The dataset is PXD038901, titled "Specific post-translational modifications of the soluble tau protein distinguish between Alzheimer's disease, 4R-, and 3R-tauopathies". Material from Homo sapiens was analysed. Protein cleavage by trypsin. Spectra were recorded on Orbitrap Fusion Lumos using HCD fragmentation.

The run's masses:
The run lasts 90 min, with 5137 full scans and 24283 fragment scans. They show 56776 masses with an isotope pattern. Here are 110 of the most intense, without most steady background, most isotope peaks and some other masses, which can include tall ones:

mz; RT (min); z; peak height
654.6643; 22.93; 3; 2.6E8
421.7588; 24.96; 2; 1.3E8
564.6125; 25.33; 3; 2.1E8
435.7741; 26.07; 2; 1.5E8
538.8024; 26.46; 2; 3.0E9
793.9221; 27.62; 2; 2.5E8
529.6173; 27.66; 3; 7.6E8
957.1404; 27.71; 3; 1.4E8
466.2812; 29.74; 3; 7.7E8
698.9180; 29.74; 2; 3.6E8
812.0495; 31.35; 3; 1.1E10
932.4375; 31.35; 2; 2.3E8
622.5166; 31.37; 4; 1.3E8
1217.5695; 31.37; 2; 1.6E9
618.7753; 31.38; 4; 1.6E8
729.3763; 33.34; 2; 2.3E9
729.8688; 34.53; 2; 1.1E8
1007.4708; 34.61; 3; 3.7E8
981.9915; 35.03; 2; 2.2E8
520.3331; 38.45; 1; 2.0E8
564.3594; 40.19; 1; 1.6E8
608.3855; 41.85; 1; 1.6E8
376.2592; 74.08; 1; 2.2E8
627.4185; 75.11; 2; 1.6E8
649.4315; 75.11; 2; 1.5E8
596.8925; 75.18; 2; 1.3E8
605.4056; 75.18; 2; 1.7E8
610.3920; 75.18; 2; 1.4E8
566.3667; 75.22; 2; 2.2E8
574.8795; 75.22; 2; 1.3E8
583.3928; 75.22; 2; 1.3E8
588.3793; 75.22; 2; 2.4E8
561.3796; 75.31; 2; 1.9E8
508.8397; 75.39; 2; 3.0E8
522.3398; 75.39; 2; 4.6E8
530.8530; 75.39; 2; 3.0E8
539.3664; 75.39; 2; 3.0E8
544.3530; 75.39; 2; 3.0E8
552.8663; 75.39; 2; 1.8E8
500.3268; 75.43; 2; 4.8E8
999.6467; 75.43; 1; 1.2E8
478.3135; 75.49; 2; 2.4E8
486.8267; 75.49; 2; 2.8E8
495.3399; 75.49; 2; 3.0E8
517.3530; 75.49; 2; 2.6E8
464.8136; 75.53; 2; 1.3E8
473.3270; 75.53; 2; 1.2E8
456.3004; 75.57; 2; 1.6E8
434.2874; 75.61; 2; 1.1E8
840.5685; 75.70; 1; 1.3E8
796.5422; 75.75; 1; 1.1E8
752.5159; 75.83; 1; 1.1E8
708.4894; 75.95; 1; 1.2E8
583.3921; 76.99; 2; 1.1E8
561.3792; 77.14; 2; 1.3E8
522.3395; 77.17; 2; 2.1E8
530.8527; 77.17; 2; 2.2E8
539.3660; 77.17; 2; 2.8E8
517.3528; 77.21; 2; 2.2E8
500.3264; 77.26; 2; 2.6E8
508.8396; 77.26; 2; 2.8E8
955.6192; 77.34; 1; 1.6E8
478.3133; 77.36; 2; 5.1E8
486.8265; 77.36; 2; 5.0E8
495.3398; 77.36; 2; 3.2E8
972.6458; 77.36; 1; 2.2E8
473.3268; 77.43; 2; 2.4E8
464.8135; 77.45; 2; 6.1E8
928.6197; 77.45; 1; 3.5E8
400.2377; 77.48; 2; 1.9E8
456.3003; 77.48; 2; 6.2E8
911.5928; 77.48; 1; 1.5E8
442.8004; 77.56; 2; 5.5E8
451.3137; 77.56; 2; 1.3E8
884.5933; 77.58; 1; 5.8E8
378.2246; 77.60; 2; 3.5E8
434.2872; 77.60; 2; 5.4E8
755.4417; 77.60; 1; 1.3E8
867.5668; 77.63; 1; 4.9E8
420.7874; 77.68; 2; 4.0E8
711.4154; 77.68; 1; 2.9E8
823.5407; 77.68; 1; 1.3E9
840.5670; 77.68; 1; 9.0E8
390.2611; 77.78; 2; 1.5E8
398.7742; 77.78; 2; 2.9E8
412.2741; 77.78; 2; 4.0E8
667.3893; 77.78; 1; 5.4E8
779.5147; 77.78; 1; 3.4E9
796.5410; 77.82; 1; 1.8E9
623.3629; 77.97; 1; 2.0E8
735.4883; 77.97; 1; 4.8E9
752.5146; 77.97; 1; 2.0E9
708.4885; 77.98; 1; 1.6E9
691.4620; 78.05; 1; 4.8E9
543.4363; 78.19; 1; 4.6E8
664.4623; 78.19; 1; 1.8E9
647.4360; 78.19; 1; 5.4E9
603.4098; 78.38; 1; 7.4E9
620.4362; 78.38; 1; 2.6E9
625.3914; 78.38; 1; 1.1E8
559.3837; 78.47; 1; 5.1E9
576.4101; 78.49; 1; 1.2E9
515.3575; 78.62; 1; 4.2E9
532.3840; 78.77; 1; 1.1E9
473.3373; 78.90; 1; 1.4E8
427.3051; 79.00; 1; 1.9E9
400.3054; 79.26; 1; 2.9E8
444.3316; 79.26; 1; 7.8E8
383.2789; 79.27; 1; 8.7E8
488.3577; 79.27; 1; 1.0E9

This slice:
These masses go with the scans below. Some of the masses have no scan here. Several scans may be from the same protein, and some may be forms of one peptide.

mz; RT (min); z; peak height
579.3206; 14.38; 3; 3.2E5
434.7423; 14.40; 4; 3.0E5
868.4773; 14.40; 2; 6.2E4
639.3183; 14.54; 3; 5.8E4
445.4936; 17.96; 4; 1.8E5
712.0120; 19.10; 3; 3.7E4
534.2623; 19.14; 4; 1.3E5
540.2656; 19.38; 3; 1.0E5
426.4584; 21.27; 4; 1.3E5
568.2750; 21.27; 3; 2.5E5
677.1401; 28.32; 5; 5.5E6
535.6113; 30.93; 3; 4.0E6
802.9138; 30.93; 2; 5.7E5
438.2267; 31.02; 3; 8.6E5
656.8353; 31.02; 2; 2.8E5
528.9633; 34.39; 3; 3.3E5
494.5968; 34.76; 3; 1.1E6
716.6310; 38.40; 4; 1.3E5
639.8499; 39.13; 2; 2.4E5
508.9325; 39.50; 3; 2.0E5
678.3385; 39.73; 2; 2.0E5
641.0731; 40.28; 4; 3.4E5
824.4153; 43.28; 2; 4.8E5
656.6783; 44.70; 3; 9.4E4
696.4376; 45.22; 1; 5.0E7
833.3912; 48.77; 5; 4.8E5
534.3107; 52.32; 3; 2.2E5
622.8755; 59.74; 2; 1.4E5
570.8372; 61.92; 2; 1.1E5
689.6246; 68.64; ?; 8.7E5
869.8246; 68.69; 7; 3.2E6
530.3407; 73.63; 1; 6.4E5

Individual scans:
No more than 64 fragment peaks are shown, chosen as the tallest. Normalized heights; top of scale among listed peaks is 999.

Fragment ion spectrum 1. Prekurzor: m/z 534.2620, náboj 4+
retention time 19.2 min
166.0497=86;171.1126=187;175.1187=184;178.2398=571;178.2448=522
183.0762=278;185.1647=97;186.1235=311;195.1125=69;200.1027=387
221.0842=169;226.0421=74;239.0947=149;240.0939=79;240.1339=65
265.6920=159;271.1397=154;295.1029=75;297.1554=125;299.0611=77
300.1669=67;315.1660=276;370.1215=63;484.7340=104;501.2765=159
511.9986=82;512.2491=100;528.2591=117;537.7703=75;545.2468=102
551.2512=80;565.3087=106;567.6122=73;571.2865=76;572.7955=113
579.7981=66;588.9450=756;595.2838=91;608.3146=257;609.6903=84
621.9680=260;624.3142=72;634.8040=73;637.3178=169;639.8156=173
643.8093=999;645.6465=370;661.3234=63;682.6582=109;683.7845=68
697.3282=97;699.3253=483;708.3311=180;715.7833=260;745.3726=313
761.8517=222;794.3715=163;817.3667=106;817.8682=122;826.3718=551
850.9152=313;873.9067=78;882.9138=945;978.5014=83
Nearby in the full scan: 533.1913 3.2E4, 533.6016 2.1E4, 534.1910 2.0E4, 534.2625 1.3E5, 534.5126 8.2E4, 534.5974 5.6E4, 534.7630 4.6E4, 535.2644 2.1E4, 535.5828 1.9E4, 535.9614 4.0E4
Peak assignments:
175.1187: y1+ +R
265.6920: y4++ +VKK
978.5014: y8+
571.2865: y9++ +Y
639.8156: y10++ +H
697.3282: y11++ +D
761.8517: y12++ +E
826.3718: y13++ +E
551.2512: y13+++
882.9138: y14++ +L
588.9450: y14+++
621.9680: y15+++ +V
645.6465: y16+++ +A
200.1027: b2+ +AQ
271.1397: b3+ +A
794.3715: y13-CH4SO++
817.3667: y13-H2O++
850.9152: y14-CH4SO++
873.9067: y14-H2O++
183.0762: b2-NH3+
817.8682: y13-H2O++ 13C
Potential peptides:
- AQAVLEEDHYGM[Oxidation]EDVKKR 99%
Protein: Lon protease homolog, mitochondrial (LONP1, P36776)

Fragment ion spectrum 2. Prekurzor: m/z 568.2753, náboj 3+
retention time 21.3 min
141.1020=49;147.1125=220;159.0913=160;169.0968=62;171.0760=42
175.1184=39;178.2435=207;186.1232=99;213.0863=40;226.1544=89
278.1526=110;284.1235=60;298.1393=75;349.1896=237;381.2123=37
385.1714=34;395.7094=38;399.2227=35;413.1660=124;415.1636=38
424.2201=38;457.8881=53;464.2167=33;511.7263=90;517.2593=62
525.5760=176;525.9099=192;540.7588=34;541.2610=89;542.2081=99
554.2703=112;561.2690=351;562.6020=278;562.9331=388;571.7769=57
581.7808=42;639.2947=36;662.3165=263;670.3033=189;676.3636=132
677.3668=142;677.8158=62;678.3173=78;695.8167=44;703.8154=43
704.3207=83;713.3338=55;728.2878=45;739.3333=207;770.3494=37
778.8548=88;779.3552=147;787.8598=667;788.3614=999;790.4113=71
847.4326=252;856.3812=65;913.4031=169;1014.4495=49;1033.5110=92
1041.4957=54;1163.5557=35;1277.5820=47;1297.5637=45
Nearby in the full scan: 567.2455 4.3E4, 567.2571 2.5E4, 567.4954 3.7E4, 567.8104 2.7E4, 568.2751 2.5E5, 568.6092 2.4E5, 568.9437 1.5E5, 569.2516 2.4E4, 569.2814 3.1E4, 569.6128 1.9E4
Peak assignments:
147.1125: y1+ +K
278.1526: y2+ +M
349.1896: y3+ +A
464.2167: y4+ +D
561.2690: y5+ +P
662.3165: y6+ +T
790.4113: y7+ +K
395.7094: y7++
847.4326: y8+ +G
424.2201: y8++
1033.5110: y9+ +W
517.2593: y9++
581.7808: y10++ +E
1277.5820: y11+ +D
639.2947: y11++
703.8154: y12++ +E
739.3333: y13++ +A
787.8598: y14++ +P
525.5760: y14+++
226.1544: b2+ +KP
541.2610: b5+ +AED
670.3033: b6+ +E
856.3812: b7+ +W
913.4031: b8+ +G
1041.4957: b9+ +K
571.7769: b10++ +T
677.8158: b12++ +PD
713.3338: b13++ +A
778.8548: b14++ +M
562.6020: p-NH3+++
141.1020: int. PA-CO
169.0968: int. PA
186.1232: int. GK
213.0863: int. PD
284.1235: int. PDA
298.1393: int. PAE
385.1714: int. TPDA
413.1660: int. PAED
415.1636: int. PDAM
542.2081: int. PAEDE
728.2878: int. PAEDEW
159.0913: immonium W
525.9099: y14+++ 13C
562.9331: p-NH3+++ 13C
678.3173: b12++ 13C
779.3552: b14++ 13C
788.3614: y14++ 13C
Potential peptides:
- KPAEDEWGKTPDAMK 99%
Protein: Ferritin light chain (FTL, P02792)

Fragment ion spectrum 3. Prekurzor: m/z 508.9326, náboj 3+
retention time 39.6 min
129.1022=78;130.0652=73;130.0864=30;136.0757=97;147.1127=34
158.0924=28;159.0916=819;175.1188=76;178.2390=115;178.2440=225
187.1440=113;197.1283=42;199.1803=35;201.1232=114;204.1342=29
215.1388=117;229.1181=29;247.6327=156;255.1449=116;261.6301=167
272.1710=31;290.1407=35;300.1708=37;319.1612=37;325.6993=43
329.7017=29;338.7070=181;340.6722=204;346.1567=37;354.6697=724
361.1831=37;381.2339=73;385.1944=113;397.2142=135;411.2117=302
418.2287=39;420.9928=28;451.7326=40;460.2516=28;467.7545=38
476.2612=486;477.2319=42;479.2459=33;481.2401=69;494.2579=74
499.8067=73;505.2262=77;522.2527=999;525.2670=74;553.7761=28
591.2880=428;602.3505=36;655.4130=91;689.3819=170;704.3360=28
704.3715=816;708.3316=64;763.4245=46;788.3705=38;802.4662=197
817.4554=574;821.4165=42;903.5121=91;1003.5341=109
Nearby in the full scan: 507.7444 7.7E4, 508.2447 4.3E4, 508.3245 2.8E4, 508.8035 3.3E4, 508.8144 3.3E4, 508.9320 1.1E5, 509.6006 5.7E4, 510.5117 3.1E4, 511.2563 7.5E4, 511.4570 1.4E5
Peak assignments:
175.1188: y1+ +R
272.1710: y2+ +P
476.2612: y4+ +GF
591.2880: y5+ +D
704.3715: y6+ +L
817.4554: y7+ +L
1003.5341: y8+ +W
385.1944: b3+ +[Carbamyl]-RGQ
522.2527: b4+ +H
261.6301: b4++
708.3316: b5+ +W
354.6697: b5++
821.4165: b6+ +L
411.2117: b6++
467.7545: b7++ +L
525.2670: b8++ +D
553.7761: b9++ +G
158.0924: y1-NH3+
255.1449: y2-NH3+
505.2262: b4-NH3+
346.1567: b5-NH3++
494.2579: a4+
201.1232: int. LD-CO
229.1181: int. LD
300.1708: int. WL
159.0916: immonium W
Potential peptides:
- [Carbamyl]-RGQHWLLDGFPR 70%
Protein: Adenylate kinase 4, mitochondrial (AK4, P27144), if the peptide is right

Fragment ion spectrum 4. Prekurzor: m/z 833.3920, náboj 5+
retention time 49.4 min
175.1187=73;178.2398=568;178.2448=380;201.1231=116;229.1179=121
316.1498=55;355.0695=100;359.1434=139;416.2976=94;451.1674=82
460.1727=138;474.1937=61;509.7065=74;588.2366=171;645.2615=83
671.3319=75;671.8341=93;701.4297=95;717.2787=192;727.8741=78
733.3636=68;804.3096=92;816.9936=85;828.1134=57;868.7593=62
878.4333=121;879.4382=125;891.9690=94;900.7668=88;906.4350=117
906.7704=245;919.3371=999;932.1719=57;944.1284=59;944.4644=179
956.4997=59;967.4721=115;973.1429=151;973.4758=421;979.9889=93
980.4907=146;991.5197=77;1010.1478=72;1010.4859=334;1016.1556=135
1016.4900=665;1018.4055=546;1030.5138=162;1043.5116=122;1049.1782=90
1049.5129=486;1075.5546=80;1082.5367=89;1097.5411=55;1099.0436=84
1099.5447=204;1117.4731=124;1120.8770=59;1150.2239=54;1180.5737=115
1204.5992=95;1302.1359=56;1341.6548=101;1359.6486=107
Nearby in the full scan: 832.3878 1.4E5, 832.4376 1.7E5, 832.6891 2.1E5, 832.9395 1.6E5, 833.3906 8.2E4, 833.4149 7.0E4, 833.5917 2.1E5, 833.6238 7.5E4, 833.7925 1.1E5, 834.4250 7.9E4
Peak assignments:
175.1187: y1+ +R
416.2976: y3+ +KL
701.4297: y6+ +LGD
1075.5546: y9+ +MQD
1204.5992: y10+ +E
1341.6548: y11+ +H
671.3319: y11++
727.8741: y12++ +I
979.9889: y17++
1030.5138: y18++ +T
1099.0436: y19++ +H
1180.5737: y20++ +Y
906.4350: y23+++ +DEI
944.1284: y24+++ +L
973.1429: y25+++ +S
1016.1556: y26+++ +E
1049.1782: y27+++ +V
474.1937: b4+
588.2366: b5+ +N
717.2787: b6+ +E
359.1434: b6++
804.3096: b7+ +S
919.3371: b8+ +D
460.1727: b8++
1018.4055: b9+ +V
509.7065: b9++
1117.4731: b10+ +V
451.1674: b8-H2O++
201.1231: int. SL
229.1179: int. VE
316.1498: int. VES
671.8341: y11++ 13C
906.7704: y23+++ 13C
944.4644: y24+++ 13C
973.4758: y25+++ 13C
980.4907: y17++ 13C
1099.5447: y19++ 13C
Potential peptides:
- RDDSNESDVVESLDEIYHTGTFAQIHEMQDLGDKLR 99%
Protein: Lon protease homolog, mitochondrial (LONP1, P36776)

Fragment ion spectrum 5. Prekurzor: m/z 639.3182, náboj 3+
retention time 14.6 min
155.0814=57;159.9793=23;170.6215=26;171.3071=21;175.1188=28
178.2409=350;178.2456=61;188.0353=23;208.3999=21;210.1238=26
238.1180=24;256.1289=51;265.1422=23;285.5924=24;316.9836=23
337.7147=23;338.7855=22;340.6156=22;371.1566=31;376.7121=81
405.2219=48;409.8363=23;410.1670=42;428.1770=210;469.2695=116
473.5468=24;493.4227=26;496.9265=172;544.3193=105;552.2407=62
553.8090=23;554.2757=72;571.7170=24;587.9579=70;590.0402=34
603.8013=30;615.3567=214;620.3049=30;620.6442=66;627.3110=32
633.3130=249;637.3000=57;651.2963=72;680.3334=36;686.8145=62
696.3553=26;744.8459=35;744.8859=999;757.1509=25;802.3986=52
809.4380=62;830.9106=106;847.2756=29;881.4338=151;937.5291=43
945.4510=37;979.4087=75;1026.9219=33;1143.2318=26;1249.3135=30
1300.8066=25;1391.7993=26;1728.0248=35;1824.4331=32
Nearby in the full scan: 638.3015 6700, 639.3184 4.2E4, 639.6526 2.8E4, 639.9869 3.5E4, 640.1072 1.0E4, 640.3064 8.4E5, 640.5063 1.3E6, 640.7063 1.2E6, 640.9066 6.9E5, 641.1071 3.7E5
Peak assignments:
175.1188: y1+ +R
544.3193: y6+
615.3567: y7+ +A
376.7121: y8++ +H
809.4380: y9+ +G
405.2219: y9++
937.5291: y10+ +K
469.2695: y10++
603.8013: y13++ +N[Ammonia-loss]GD
696.3553: y15++ +GK
744.8859: y16++ +P
802.3986: y17++ +D
830.9106: y18++ +G
554.2757: y18+++
881.4338: y19++ +T
587.9579: y19+++
620.3049: y20+++ +P
155.0814: b2+ +GP
256.1289: b3+ +T
428.1770: b5+ +GD
979.4087: b11+
651.2963: b14++ +KGH
686.8145: b15++ +A
238.1180: b3-H2O+
410.1670: b5-H2O+
633.3130: p-H2O+++
371.1566: int. PTGD
552.2407: int. PGKN[Ammonia-loss]GD
620.6442: y20+++ 13C
Potential peptides:
- GPTGDPGKN[Ammonia-loss]GDKGHAGLAGAR 70%
Protein: Collagen alpha-2(I) chain (COL1A2, P08123), if the peptide is right

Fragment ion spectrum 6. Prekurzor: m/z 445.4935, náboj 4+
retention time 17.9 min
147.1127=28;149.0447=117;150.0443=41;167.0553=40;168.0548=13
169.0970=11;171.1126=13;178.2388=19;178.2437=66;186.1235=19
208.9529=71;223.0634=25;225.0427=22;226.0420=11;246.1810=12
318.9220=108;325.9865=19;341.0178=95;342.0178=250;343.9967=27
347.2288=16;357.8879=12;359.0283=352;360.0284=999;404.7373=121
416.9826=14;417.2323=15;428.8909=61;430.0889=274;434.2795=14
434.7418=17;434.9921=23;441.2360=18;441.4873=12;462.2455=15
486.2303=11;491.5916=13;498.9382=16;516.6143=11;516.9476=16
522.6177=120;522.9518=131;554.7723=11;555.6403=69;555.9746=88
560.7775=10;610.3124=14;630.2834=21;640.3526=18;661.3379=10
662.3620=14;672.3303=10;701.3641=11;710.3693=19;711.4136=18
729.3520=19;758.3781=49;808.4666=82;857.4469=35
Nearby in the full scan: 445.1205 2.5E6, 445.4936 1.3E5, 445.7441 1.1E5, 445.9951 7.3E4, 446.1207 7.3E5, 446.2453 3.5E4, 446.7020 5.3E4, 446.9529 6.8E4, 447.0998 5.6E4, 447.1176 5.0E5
Peak assignments:
147.1127: y1+ +K
246.1810: y2+ +V
347.2288: y3+ +T
711.4136: y7+
808.4666: y8+ +P
404.7373: y8++
498.9382: y14+++
522.6177: y15+++ +A
555.6403: y16+++ +V
416.9826: y16++++
661.3379: y13-NH3++
554.7723: b11-NH3++
186.1235: a2+
441.2360: p-NH3++++
417.2323: y16++++ 13C
441.4873: p-NH3++++ 13C
522.9518: y15+++ 13C
555.9746: y16+++ 13C
Potential peptides:
- [Carbamyl]-AVAREESGKPGAHVTVK 35%
- AVAREESGK[Carbamyl]PGAHVTVK 15%
Protein: Heterogeneous nuclear ribonucleoproteins A2/B1 (HNRNPA2B1, P22626), if the peptide is right

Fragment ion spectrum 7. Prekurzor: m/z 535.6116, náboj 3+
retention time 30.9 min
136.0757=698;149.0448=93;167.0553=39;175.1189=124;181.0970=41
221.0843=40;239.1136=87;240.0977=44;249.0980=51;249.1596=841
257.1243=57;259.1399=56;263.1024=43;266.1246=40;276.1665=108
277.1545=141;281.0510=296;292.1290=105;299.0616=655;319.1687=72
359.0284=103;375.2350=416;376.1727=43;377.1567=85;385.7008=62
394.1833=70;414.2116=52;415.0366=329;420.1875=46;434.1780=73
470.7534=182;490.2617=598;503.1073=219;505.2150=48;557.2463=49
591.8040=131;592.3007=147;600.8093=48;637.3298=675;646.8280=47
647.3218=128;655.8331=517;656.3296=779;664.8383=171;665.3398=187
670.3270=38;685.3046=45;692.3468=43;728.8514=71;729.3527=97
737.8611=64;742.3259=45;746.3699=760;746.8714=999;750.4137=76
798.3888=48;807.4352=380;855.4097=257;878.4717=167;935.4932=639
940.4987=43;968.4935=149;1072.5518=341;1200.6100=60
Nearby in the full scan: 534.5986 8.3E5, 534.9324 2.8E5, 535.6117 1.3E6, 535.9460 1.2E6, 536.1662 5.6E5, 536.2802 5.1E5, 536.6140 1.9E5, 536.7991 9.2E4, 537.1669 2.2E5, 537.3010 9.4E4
Peak assignments:
175.1189: y1+ +R
276.1665: y2+ +T
375.2350: y3+ +V
490.2617: y4+ +D
637.3298: y5+ +F
319.1687: y5++
750.4137: y6+ +L
807.4352: y7+ +G
878.4717: y8+ +A
935.4932: y9+ +G
1072.5518: y10+ +H
1200.6100: y11+ +Q
600.8093: y11++
664.8383: y12++ +Q
746.3699: y13++ +Y
277.1545: b2+ +LY
670.3270: b5+ +QQH
798.3888: b7+ +GA
855.4097: b8+ +G
968.4935: b9+ +L
591.8040: y11-H2O++
592.3007: y11-NH3++
655.8331: y12-H2O++
737.8611: y13-NH3++
656.3296: b12-H2O++
249.1596: a2+
940.4987: a9+
257.1243: int. QQ
263.1024: int. FD
266.1246: int. QH
292.1290: int. YQ
394.1833: int. QQH
420.1875: int. YQQ
557.2463: int. YQQH
136.0757: immonium Y
665.3398: y12++ 13C
746.8714: y13++ 13C
Potential peptides:
- LYQQHGAGLFDVTR 99%
Protein: Tripeptidyl-peptidase 1 (TPP1, O14773)

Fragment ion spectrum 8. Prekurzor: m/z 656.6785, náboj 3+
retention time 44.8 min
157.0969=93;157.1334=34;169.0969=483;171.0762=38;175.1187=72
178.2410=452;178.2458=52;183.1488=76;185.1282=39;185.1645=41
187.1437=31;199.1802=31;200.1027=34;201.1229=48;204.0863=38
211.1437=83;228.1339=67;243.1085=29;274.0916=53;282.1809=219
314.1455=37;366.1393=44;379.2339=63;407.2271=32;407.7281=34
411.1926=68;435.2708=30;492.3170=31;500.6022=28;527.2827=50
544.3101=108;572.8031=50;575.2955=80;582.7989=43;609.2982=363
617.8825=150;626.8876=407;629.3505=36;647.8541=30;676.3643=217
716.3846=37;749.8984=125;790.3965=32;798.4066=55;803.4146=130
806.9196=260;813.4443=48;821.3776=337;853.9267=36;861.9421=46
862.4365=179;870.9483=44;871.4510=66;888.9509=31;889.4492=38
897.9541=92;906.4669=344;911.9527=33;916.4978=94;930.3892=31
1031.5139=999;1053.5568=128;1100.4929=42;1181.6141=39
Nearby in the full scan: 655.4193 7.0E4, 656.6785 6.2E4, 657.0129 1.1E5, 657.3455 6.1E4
Peak assignments:
175.1187: y1+ +R
435.2708: y3+ +FL
629.3505: y5+ +GH
716.3846: y6+ +S
803.4146: y7+ +S
916.4978: y8+ +L
1053.5568: y9+ +H
527.2827: y9++
1181.6141: y10+ +Q
647.8541: y11++ +L
676.3643: y12++ +G
749.8984: y13++ +F
806.9196: y14++ +N
870.9483: y15++ +Q
906.4669: y16++ +A
157.0969: b1+ +[Carbamyl]-I
228.1339: b2+ +A
582.7989: y10-NH3++
798.4066: y14-NH3++
861.9421: y15-H2O++
862.4365: y15-NH3++
897.9541: y16-NH3++
888.9509: b16-NH3++
314.1455: int. AQN
871.4510: y15++ 13C
889.4492: b16-NH3++ 13C
Potential peptides:
- [Carbamyl]-IAQNFGLQHLSSGHFLR 85%
Protein: Adenylate kinase 4, mitochondrial (AK4, P27144)

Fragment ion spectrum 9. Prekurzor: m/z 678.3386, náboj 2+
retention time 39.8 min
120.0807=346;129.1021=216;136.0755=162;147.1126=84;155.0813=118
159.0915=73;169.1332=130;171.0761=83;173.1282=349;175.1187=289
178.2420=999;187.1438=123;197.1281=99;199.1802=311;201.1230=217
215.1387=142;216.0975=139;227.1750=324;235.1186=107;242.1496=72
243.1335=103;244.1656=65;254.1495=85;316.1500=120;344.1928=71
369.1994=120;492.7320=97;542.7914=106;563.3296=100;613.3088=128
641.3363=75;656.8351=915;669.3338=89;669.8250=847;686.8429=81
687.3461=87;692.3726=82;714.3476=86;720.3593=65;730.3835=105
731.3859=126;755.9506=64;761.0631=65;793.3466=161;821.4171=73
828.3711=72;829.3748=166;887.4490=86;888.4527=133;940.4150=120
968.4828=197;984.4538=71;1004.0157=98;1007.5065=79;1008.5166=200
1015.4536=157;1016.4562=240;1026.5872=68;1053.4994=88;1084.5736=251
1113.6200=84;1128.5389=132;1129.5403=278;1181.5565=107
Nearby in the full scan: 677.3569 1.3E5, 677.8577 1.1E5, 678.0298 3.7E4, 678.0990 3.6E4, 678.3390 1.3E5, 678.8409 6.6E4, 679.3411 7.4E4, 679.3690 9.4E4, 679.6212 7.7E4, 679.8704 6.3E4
Peak assignments:
175.1187: y1+ +R
563.3296: y4+ +FLQ
692.3726: y5+ +E
821.4171: y6+ +E
968.4828: y7+ +F
793.3466: b6+
940.4150: b7+ +F
1053.4994: b8+ +L
1181.5565: b9+ +Q
669.3338: p-H2O++
669.8250: p-NH3++
120.0807: immonium F
Potential peptides:
- [Carbamyl]-STRFEEFLQR 35%
Protein: 2-oxoglutarate dehydrogenase complex component E1 (OGDH, Q02218), if the peptide is right

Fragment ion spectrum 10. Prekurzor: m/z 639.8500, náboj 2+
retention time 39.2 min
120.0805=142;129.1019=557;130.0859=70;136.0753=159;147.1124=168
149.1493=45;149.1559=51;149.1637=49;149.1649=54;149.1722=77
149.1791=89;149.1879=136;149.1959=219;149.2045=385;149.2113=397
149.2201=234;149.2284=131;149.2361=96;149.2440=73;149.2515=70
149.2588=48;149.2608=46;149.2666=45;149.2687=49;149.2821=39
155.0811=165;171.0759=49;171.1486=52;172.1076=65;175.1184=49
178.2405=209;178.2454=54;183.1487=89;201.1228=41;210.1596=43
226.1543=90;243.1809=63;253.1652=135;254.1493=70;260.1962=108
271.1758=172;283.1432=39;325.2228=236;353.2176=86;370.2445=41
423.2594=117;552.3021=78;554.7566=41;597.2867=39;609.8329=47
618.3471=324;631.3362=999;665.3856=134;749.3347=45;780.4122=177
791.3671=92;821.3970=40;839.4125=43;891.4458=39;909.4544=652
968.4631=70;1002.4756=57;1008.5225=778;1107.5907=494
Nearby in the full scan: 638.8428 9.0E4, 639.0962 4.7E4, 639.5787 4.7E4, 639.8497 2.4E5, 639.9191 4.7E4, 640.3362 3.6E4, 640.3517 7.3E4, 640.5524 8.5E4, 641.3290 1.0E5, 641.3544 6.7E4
Peak assignments:
147.1124: y1+ +K
260.1962: y2+ +L
423.2594: y3+ +Y
552.3021: y4+ +E
665.3856: y5+ +I
780.4122: y6+ +D
909.4544: y7+ +E
1008.5225: y8+ +V
1107.5907: y9+ +V
172.1076: b1+ +[Carbamyl]-K
271.1758: b2+ +V
370.2445: b3+ +V
129.1019: y1-H2O+
130.0859: y1-NH3+
891.4458: y7-H2O+
253.1652: b2-H2O+
254.1493: b2-NH3+
353.2176: b3-NH3+
597.2867: b5-NH3+
839.4125: b7-NH3+
1002.4756: b8-NH3+
243.1809: a2+
631.3362: p-NH3++
136.0753: immonium Y
Potential peptides:
- [Carbamyl]-KVVEDIEYLK 90%
Protein: NADH dehydrogenase [ubiquinone] 1 alpha subcomplex subunit 10, mitochondrial (NDUFA10, O95299)

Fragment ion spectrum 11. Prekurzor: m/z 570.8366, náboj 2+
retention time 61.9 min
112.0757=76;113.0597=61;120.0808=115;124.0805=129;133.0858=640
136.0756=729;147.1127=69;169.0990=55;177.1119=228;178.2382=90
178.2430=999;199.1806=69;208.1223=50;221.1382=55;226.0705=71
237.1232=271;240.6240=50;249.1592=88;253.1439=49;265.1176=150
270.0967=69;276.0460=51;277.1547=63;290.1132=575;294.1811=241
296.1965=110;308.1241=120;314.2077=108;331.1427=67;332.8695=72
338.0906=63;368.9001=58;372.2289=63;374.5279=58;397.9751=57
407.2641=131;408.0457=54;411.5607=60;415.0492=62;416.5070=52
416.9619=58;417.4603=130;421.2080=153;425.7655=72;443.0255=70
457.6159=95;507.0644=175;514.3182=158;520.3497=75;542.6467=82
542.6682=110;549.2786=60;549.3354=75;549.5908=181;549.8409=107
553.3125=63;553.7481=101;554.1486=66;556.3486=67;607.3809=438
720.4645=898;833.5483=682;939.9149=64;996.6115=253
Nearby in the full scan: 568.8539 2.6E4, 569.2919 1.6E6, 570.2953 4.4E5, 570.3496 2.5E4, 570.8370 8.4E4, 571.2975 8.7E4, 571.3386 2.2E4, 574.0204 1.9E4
Peak assignments:
147.1127: y1+ +K
294.1811: y2+ +F
407.2641: y3+ +L
520.3497: y4+ +I
607.3809: y5+ +S
720.4645: y6+ +I
833.5483: y7+ +I
996.6115: y8+ +Y
308.1241: b2+ +[Carbamyl]-TY
421.2080: b3+ +I
277.1547: y2-NH3+
290.1132: b2-H2O+
296.1965: int. IIS-H2O
314.2077: int. IIS
120.0808: immonium F
136.0756: immonium Y
Potential peptides:
- [Carbamyl]-TYIISILFK 45%
- [Carbamyl]-TYLLSLIFK 45%
Protein: Gap junction alpha-1 protein (GJA1, P17302) (or a close relative)

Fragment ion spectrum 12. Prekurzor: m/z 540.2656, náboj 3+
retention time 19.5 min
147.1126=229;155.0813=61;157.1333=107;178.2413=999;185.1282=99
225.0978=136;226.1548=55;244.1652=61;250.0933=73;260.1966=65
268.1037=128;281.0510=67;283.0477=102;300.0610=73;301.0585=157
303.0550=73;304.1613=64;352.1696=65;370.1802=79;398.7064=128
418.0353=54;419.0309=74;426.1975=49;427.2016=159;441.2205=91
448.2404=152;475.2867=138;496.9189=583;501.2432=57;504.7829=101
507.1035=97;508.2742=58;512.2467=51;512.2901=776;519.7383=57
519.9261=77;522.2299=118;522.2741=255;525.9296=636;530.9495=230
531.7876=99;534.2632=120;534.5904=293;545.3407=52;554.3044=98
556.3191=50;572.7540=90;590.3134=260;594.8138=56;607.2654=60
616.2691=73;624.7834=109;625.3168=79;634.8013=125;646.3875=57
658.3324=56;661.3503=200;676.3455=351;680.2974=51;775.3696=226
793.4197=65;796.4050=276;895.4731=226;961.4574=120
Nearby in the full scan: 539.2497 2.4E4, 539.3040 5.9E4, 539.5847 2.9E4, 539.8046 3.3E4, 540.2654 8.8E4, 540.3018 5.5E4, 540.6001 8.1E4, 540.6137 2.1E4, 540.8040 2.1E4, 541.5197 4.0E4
Peak assignments:
147.1126: y1+ +K
260.1966: y2+ +I
475.2867: y4+ +SQ
590.3134: y5+ +D
661.3503: y6+ +A
961.4574: y9+ +GEN
594.8138: y11++ +KV
676.3455: y12++ +Y
496.9189: y13+++ +H
268.1037: b2+ +[Carbamyl]-SH
658.3324: b5+ +YKV
572.7540: b10++
616.2691: b11++ +S
680.2974: b12++ +Q
250.0933: b2-H2O+
607.2654: b11-H2O++
534.2632: p-H2O+++
534.5904: p-NH3+++
Potential peptides:
- [Carbamyl]-SHYKVGENADSQIK 75%
Protein: Histone H1.0 (H1-0, P07305), if the peptide is right

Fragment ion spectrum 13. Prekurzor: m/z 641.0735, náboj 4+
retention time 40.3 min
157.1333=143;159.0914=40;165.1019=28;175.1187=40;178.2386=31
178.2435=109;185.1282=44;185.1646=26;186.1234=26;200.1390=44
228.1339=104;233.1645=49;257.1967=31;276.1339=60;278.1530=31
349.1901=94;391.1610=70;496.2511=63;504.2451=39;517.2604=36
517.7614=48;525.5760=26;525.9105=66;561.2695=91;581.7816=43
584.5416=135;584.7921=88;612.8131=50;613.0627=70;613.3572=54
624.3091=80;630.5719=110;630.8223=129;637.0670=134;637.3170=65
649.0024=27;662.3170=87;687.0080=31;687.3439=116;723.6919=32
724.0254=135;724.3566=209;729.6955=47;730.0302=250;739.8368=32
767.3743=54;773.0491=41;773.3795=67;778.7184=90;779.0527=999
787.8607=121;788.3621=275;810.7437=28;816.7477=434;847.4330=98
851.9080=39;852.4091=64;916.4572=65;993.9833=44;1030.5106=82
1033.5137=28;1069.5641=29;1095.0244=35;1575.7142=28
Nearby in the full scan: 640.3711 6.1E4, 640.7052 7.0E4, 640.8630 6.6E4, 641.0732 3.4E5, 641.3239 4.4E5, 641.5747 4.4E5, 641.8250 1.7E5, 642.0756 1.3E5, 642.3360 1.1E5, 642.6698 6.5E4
Against scan 2, this peptide measures about 858.46 Da heavier. The peaks in common include that scan's y5+, y6+, y8+, y9+, y9++, y10++, y14++ and y14+++.
Peak assignments:
278.1530: y2+ +MK
349.1901: y3+ +A
561.2695: y5+ +PD
662.3170: y6+ +T
847.4330: y8+ +GK
1033.5137: y9+ +W
517.2604: y9++
581.7816: y10++ +E
787.8607: y14++
525.5760: y14+++
851.9080: y15++ +K
687.0080: y18+++ +DIK
729.6955: y19+++ +Q
778.7184: y20+++ +F
228.1339: b2+ +[Carbamyl]-AL
773.3795: y7-NH3+
200.1390: a2+
159.0914: immonium W
852.4091: y15++ 13C
Potential peptides:
- [Carbamyl]-ALFQDIKKPAEDEWGKTPDAMK 65%
- ALFQDIK[Carbamyl]KPAEDEWGKTPDAMK 10%
Protein: Ferritin light chain (FTL, P02792), if the peptide is right

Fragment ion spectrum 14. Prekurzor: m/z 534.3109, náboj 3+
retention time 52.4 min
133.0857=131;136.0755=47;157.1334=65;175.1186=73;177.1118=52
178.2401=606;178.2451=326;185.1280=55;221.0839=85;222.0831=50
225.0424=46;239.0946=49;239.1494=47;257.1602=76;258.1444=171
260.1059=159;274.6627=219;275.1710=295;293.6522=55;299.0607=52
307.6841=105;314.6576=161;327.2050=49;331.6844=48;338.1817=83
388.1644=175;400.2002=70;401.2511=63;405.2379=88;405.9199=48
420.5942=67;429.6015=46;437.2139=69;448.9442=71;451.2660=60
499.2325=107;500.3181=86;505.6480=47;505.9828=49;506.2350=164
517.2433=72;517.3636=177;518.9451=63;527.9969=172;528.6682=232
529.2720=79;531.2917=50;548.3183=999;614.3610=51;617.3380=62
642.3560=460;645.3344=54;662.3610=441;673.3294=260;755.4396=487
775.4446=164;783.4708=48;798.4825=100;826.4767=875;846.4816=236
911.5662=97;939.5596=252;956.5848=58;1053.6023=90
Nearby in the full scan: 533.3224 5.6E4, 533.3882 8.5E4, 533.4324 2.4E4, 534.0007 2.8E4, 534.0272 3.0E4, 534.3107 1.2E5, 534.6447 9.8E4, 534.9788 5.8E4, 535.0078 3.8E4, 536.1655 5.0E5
Peak assignments:
175.1186: y1+ +R
338.1817: y2+ +Y
451.2660: y3+ +L
548.3183: y4+ +P
274.6627: y4++
662.3610: y5+ +N
331.6844: y5++
775.4446: y6+ +L
846.4816: y7+ +A
258.1444: b2+ +[Carbamyl]-TI
529.2720: b4+ +RD
642.3560: b5+ +I
755.4396: b6+ +I
826.4767: b7+ +A
939.5596: b8+ +L
1053.6023: b9+ +N
531.2917: y4-NH3+
645.3344: y5-NH3+
614.3610: a5+
798.4825: a7+
911.5662: a8+
157.1334: int. IA-CO
185.1280: int. IA
136.0755: immonium Y
Potential peptides:
- [Carbamyl]-TIRDIIALNPLYR 65%
Protein: Lon protease homolog, mitochondrial (LONP1, P36776), if the peptide is right

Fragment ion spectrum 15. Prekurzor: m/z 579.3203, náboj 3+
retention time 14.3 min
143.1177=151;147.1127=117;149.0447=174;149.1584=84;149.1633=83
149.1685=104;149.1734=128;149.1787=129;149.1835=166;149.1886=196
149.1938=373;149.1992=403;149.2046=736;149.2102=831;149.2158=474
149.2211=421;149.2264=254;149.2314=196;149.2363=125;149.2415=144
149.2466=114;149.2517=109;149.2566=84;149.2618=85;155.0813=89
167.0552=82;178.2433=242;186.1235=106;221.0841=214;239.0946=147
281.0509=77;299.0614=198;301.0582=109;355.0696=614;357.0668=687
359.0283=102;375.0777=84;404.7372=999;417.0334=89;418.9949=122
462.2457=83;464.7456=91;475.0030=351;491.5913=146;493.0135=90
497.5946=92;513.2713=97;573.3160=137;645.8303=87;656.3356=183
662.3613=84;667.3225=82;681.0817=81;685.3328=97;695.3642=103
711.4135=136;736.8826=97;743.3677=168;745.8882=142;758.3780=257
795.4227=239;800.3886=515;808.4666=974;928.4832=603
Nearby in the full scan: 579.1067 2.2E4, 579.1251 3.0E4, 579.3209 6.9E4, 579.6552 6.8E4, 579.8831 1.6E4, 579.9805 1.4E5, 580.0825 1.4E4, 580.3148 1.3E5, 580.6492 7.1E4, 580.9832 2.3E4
Peak assignments:
147.1127: y1+ +K
711.4135: y7+
808.4666: y8+ +P
404.7372: y8++
656.3356: b6+
743.3677: b7+ +S
800.3886: b8+ +G
928.4832: b9+ +K
464.7456: b9++
513.2713: b10++ +P
645.8303: b13++ +GAH
695.3642: b14++ +V
745.8882: b15++ +T
795.4227: b16++ +V
736.8826: b15-H2O++
143.1177: a2+
573.3160: p-H2O+++
462.2457: int. PGAHV
Potential peptides:
- AVAREESGKPGAHVTVK 99%
Protein: Heterogeneous nuclear ribonucleoproteins A2/B1 (HNRNPA2B1, P22626)

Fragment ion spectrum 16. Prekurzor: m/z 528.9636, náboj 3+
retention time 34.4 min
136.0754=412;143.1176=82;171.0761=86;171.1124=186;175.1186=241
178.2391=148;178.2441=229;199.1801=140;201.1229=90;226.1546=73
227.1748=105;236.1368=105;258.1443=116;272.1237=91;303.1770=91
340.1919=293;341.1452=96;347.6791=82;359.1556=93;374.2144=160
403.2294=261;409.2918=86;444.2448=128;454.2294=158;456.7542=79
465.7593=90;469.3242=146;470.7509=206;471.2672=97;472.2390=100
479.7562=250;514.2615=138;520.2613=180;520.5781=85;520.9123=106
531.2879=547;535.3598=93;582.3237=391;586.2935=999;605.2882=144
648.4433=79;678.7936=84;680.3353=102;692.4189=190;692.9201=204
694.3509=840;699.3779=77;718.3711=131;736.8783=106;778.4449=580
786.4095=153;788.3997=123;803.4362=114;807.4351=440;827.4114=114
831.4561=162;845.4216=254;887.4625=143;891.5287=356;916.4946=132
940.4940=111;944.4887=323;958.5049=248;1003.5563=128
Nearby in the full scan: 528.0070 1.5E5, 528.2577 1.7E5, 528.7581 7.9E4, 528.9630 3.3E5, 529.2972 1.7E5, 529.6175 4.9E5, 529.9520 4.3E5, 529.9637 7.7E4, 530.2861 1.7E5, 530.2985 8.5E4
Peak assignments:
175.1186: y1+ +R
403.2294: y3+ +VE
531.2879: y4+ +Q
694.3509: y5+ +Y
347.6791: y5++
807.4351: y6+ +L
1003.5563: y8+ +PV
341.1452: b4+
582.3237: b6+ +KL
340.1919: b7++ +P
778.4449: b8+ +V
891.5287: b9+ +L
514.2615: y4-NH3+
535.3598: int. PKLPV
648.4433: int. PKLPVL
136.0754: immonium Y
Potential peptides:
- AGDPKLPVLYQVER 99%
Protein: Acyl-coenzyme A thioesterase 8 (ACOT8, O14734)

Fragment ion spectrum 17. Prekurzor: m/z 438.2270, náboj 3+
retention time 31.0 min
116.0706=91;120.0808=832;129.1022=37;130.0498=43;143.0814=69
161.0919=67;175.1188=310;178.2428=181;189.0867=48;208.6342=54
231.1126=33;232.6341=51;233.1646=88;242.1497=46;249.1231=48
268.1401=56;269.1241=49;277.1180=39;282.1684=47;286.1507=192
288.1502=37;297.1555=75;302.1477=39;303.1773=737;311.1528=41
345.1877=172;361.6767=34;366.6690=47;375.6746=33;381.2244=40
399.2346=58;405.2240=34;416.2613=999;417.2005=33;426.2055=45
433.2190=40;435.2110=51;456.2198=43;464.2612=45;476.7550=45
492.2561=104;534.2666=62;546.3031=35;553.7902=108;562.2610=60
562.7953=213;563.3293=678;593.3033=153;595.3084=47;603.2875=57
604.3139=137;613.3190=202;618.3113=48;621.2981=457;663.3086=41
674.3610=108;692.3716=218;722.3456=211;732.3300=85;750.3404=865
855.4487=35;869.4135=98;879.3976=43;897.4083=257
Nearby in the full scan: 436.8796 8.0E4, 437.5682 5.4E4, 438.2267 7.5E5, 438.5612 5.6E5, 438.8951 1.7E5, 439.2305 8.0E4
Peak assignments:
175.1188: y1+ +R
303.1773: y2+ +Q
416.2613: y3+ +L
208.6342: y3++
563.3293: y4+ +F
282.1684: y4++
692.3716: y5+ +E
562.7953: y8++ +RFE
613.3190: y9++ +T
189.0867: b2+ +ST
345.1877: b3+ +R
492.2561: b4+ +F
621.2981: b5+ +E
311.1528: b5++
750.3404: b6+ +E
375.6746: b6++
897.4083: b7+ +F
286.1507: y2-NH3+
399.2346: y3-NH3+
546.3031: y4-NH3+
674.3610: y5-H2O+
553.7902: y8-H2O++
604.3139: y9-H2O++
603.2875: b5-H2O+
302.1477: b5-H2O++
732.3300: b6-H2O+
366.6690: b6-H2O++
879.3976: b7-H2O+
161.0919: a2+
464.2612: a4+
593.3033: a5+
722.3456: a6+
869.4135: a7+
242.1497: int. LQ
249.1231: int. FE-CO
277.1180: int. FE
405.2240: int. TRF
433.2190: int. RFE
534.2666: int. TRFE
562.2610: int. RFEE
120.0808: immonium F
Potential peptides:
- STRFEEFLQR 99%
Protein: 2-oxoglutarate dehydrogenase complex component E1 (OGDH, Q02218)

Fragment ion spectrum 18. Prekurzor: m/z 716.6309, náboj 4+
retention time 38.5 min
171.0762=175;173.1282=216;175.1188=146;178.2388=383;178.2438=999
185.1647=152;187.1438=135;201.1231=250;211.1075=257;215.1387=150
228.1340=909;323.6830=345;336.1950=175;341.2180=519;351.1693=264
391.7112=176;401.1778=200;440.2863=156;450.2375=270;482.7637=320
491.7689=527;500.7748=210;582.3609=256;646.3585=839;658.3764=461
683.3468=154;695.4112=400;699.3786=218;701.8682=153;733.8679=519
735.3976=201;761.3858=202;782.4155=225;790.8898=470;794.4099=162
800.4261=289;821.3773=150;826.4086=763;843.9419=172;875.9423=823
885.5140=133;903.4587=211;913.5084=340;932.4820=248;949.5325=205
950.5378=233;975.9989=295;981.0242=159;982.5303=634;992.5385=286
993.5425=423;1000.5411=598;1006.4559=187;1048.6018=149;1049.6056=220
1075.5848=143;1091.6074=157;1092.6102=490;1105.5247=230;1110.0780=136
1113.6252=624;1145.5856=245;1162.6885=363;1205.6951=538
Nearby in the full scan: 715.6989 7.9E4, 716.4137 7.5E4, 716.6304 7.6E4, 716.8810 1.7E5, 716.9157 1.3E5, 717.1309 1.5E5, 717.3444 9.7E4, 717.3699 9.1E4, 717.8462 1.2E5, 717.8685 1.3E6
Peak assignments:
351.1693: y3+ +M[Oxidation]GK
450.2375: y4+ +V
646.3585: y6+ +PV
323.6830: y6++
761.3858: y7+ +D
903.4587: y9+ +AA
1145.5856: y11+ +LE
733.8679: y14++ +PSH
790.8898: y15++ +N
826.4086: y16++ +A
875.9423: y17++ +V
932.4820: y18++ +L
975.9989: y19++ +S
201.1231: b2+ +VT
699.3786: b6+
800.4261: b7+ +T
913.5084: b8+ +L
1000.5411: b9+ +S
500.7748: b9++
1113.6252: b10+ +L
981.0242: b18++
582.3609: y6-CH4SO+
701.8682: y14-CH4SO++
794.4099: y16-CH4SO++
843.9419: y17-CH4SO++
782.4155: b7-H2O+
391.7112: b7-H2O++
982.5303: b9-H2O+
491.7689: b9-H2O++
173.1282: a2+
885.5140: a8+
187.1438: int. IT-CO
215.1387: int. IT
228.1340: int. NI
Potential peptides:
- VTDRNITLSLVANPSHLEAADPVVM[Oxidation]GK 99%
Protein: 2-oxoglutarate dehydrogenase complex component E1 (OGDH, Q02218)

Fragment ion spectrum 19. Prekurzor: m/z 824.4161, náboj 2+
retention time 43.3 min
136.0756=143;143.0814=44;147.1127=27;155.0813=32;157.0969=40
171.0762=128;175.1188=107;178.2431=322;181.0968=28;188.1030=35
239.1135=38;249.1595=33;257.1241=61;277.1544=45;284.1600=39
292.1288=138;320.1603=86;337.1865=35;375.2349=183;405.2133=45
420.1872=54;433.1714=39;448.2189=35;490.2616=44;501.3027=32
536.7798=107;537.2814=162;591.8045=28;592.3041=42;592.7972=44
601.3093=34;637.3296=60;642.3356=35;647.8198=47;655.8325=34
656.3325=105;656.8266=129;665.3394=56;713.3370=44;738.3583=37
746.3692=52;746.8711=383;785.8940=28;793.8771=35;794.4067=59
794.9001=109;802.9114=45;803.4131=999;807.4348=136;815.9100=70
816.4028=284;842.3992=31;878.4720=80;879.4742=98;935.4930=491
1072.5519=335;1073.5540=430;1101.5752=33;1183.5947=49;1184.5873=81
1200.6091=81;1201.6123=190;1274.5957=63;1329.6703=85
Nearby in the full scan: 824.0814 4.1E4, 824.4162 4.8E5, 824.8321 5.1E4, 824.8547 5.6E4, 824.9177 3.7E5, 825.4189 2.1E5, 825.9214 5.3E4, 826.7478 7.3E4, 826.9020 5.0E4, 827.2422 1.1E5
Compared with scan 7, this peptide measures about 43.00 Da heavier. The peaks in common include scan 7's y4+, y5+, y7+, y8+, y9+, y10+, y11+ and y13++. Moved by the same mass: that scan's b2+ to 320.1603, b5+ to 713.3370.
Peak assignments:
175.1188: y1+ +R
375.2349: y3+ +VT
490.2616: y4+ +D
637.3296: y5+ +F
807.4348: y7+ +GL
878.4720: y8+ +A
935.4930: y9+ +G
1072.5519: y10+ +H
536.7798: y10++
1200.6091: y11+ +Q
746.3692: y13++ +YQ
157.0969: b1+ +[Carbamyl]-L
320.1603: b2+ +Y
448.2189: b3+ +Q
713.3370: b5+ +QH
1183.5947: y11-NH3+
591.8045: y11-H2O++
655.8325: y12-H2O++
420.1872: int. YQQ
136.0756: immonium Y
1073.5540: y10+ 13C
Potential peptides:
- [Carbamyl]-LYQQHGAGLFDVTR 90%
Protein: Tripeptidyl-peptidase 1 (TPP1, O14773)

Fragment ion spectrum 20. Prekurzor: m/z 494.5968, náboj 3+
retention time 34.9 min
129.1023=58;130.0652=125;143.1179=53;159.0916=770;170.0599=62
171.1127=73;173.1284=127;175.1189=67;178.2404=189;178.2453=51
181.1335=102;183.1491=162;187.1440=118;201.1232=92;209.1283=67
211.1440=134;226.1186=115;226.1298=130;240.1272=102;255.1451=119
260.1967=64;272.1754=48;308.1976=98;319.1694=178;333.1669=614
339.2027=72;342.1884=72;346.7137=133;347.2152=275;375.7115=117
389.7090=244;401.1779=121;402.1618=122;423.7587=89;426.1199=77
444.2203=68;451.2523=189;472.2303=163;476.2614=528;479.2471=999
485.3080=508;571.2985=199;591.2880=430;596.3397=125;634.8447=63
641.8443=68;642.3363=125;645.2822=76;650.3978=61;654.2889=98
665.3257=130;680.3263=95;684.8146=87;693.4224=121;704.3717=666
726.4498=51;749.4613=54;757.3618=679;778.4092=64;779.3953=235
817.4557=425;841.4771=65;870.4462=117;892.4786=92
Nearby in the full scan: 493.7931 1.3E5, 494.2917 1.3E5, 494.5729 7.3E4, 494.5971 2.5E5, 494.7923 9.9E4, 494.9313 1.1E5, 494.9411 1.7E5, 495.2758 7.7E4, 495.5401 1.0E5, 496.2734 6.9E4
Peak assignments:
175.1189: y1+ +R
476.2614: y4+ +GFP
591.2880: y5+ +D
704.3717: y6+ +L
817.4557: y7+ +L
342.1884: b3+ +RGQ
479.2471: b4+ +H
240.1272: b4++
665.3257: b5+ +W
333.1669: b5++
778.4092: b6+ +L
389.7090: b6++
255.1451: y2-NH3+
451.2523: a4+
159.0916: immonium W
Potential peptides:
- RGQHWLLDGFPR 99%
Protein: Adenylate kinase 4, mitochondrial (AK4, P27144)

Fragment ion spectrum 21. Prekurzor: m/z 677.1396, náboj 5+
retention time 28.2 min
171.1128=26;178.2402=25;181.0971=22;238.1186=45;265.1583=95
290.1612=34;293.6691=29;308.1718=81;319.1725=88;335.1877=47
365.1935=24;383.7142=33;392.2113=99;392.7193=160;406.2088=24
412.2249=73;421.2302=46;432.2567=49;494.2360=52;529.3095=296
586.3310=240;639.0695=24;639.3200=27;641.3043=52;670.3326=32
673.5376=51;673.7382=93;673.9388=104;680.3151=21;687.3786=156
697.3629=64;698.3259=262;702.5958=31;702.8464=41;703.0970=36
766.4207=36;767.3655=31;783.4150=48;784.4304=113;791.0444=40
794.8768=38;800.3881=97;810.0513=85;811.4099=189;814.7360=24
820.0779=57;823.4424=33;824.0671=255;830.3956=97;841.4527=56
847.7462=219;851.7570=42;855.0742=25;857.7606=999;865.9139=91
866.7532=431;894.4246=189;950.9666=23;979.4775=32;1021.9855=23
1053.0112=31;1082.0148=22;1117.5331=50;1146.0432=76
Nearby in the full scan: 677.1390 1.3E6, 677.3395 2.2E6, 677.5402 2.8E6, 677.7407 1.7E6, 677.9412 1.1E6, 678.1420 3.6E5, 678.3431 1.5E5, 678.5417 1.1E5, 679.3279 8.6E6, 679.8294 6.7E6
Peak assignments:
319.1725: y3+ +GSR
432.2567: y4+ +I
529.3095: y5+ +P
265.1583: y5++
586.3310: y6+ +G
293.6691: y6++
687.3786: y7+ +T
784.4304: y8+ +P
392.7193: y8++
841.4527: y9+ +G
421.2302: y9++
820.0779: y27+++
857.7606: y28+++ +P[Oxidation]
171.1128: b2+ +GL
308.1718: b3+ +H
365.1935: b4+ +G
494.2360: b5+ +E
641.3043: b6+ +F
698.3259: b7+ +G
811.4099: b8+ +L
406.2088: b8++
800.3881: b25+++
824.0671: b26+++ +A
847.7462: b27+++ +A
866.7532: b28+++ +G
335.1877: y7-H2O++
766.4207: y8-H2O+
383.7142: y8-H2O++
823.4424: y9-H2O+
412.2249: y9-H2O++
290.1612: b3-H2O+
680.3151: b7-H2O+
670.3326: a7+
783.4150: a8+
673.5376: p-H2O^5
673.7382: p-NH3^5
673.9388: p-NH3^5 13C
Potential peptides:
- GLHGEFGLP[Oxidation]GPAGPRGERGPP[Oxidation]GESGAAGPTGPIGSR 30%
Protein: Collagen alpha-2(I) chain (COL1A2, P08123), if the peptide is right

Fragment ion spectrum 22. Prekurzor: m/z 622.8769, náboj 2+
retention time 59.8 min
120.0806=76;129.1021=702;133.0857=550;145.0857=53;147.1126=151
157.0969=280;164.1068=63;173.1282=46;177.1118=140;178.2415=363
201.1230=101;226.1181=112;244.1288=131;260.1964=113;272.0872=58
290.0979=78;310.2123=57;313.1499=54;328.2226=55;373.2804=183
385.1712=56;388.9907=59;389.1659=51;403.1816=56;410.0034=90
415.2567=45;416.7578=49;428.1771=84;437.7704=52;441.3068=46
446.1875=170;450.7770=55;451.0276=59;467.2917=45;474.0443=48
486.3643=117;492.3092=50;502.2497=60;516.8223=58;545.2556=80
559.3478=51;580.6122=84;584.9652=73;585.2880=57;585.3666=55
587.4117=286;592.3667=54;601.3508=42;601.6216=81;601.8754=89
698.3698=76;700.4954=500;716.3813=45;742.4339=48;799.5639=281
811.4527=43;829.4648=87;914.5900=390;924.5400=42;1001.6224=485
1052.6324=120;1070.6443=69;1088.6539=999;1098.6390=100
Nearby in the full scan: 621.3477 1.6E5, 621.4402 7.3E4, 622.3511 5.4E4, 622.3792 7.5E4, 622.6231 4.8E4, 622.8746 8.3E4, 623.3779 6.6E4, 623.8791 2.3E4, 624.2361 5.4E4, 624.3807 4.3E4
Peak assignments:
147.1126: y1+ +K
260.1964: y2+ +I
373.2804: y3+ +L
486.3643: y4+ +L
587.4117: y5+ +T
700.4954: y6+ +L
799.5639: y7+ +V
914.5900: y8+ +D
1001.6224: y9+ +S
1088.6539: y10+ +S
157.0969: b1+ +[Carbamyl]-L
244.1288: b2+ +S
446.1875: b4+ +SD
545.2556: b5+ +V
1098.6390: b10+
492.3092: y9-H2O++
1070.6443: y10-H2O+
226.1181: b2-H2O+
313.1499: b3-H2O+
428.1771: b4-H2O+
129.1021: a1+
272.0872: int. SSD-H2O
290.0979: int. SSD
310.2123: int. LTL-H2O
328.2226: int. LTL
389.1659: int. SSDV
441.3068: int. LTLL
Potential peptides:
- [Carbamyl]-LSSDVLTLLIK 80%
Protein: Lon protease homolog, mitochondrial (LONP1, P36776), if the peptide is right

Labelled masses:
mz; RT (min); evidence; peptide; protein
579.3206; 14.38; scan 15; AVAREESGKPGAHVTVK; HNRNPA2B1
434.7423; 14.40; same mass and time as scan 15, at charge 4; AVAREESGKPGAHVTVK; HNRNPA2B1
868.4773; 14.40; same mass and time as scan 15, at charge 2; AVAREESGKPGAHVTVK; HNRNPA2B1
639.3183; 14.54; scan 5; GPTGDPGKN[Ammonia-loss]GDKGHAGLAGAR (uncertain); COL1A2, if the peptide is right
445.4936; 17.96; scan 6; [Carbamyl]-AVAREESGKPGAHVTVK (only a guess); HNRNPA2B1, if the peptide is right
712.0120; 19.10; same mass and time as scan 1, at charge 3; AQAVLEEDHYGM[Oxidation]EDVKKR; LONP1
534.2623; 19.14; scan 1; AQAVLEEDHYGM[Oxidation]EDVKKR; LONP1
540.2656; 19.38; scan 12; [Carbamyl]-SHYKVGENADSQIK (uncertain); H1-0, if the peptide is right
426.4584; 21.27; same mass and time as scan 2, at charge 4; KPAEDEWGKTPDAMK; FTL
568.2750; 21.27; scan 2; KPAEDEWGKTPDAMK; FTL
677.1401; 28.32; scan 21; GLHGEFGLP[Oxidation]GPAGPRGERGPP[Oxidation]GESGAAGPTGPIGSR (only a guess); COL1A2, if the peptide is right
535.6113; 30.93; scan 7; LYQQHGAGLFDVTR; TPP1
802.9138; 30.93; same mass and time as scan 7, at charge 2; LYQQHGAGLFDVTR; TPP1
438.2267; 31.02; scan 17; STRFEEFLQR; OGDH
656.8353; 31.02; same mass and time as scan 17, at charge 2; STRFEEFLQR; OGDH
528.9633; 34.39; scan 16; AGDPKLPVLYQVER; ACOT8
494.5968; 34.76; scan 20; RGQHWLLDGFPR; AK4
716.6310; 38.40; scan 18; VTDRNITLSLVANPSHLEAADPVVM[Oxidation]GK; OGDH
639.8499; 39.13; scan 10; [Carbamyl]-KVVEDIEYLK; NDUFA10
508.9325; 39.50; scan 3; [Carbamyl]-RGQHWLLDGFPR (uncertain); AK4, if the peptide is right
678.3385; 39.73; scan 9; [Carbamyl]-STRFEEFLQR (only a guess); OGDH, if the peptide is right
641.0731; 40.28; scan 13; [Carbamyl]-ALFQDIKKPAEDEWGKTPDAMK (uncertain); FTL, if the peptide is right
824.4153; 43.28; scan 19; [Carbamyl]-LYQQHGAGLFDVTR; TPP1
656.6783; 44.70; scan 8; [Carbamyl]-IAQNFGLQHLSSGHFLR; AK4
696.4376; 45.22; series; likely a PEG-type polymer or detergent, in a series with steps of C2H4O; -
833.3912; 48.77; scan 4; RDDSNESDVVESLDEIYHTGTFAQIHEMQDLGDKLR; LONP1
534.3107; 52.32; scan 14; [Carbamyl]-TIRDIIALNPLYR (uncertain); LONP1, if the peptide is right
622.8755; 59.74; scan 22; [Carbamyl]-LSSDVLTLLIK (uncertain); LONP1, if the peptide is right
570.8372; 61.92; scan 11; [Carbamyl]-TYIISILFK (I or L uncertain); GJA1 (or a close relative)
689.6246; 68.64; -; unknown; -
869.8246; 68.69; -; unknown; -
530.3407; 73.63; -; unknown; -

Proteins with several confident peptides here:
- Scans 1 and 4: 2 peptides of Lon protease homolog, mitochondrial (LONP1, P36776). These scans cover residues 170-205 and 483-500 of its 959 residues. Scans 14 and 22 may belong here too.
- Scans 8 and 20: 2 peptides of Adenylate kinase 4, mitochondrial (AK4, P27144). These scans cover residues 25-41 and 81-92 of its 223 residues. Scan 3 may belong here too.
- Scans 17 and 18: 2 peptides of 2-oxoglutarate dehydrogenase complex component E1 (OGDH, Q02218). These scans cover residues 261-270 and 361-387 of its 1023 residues. Scan 9 may belong here too.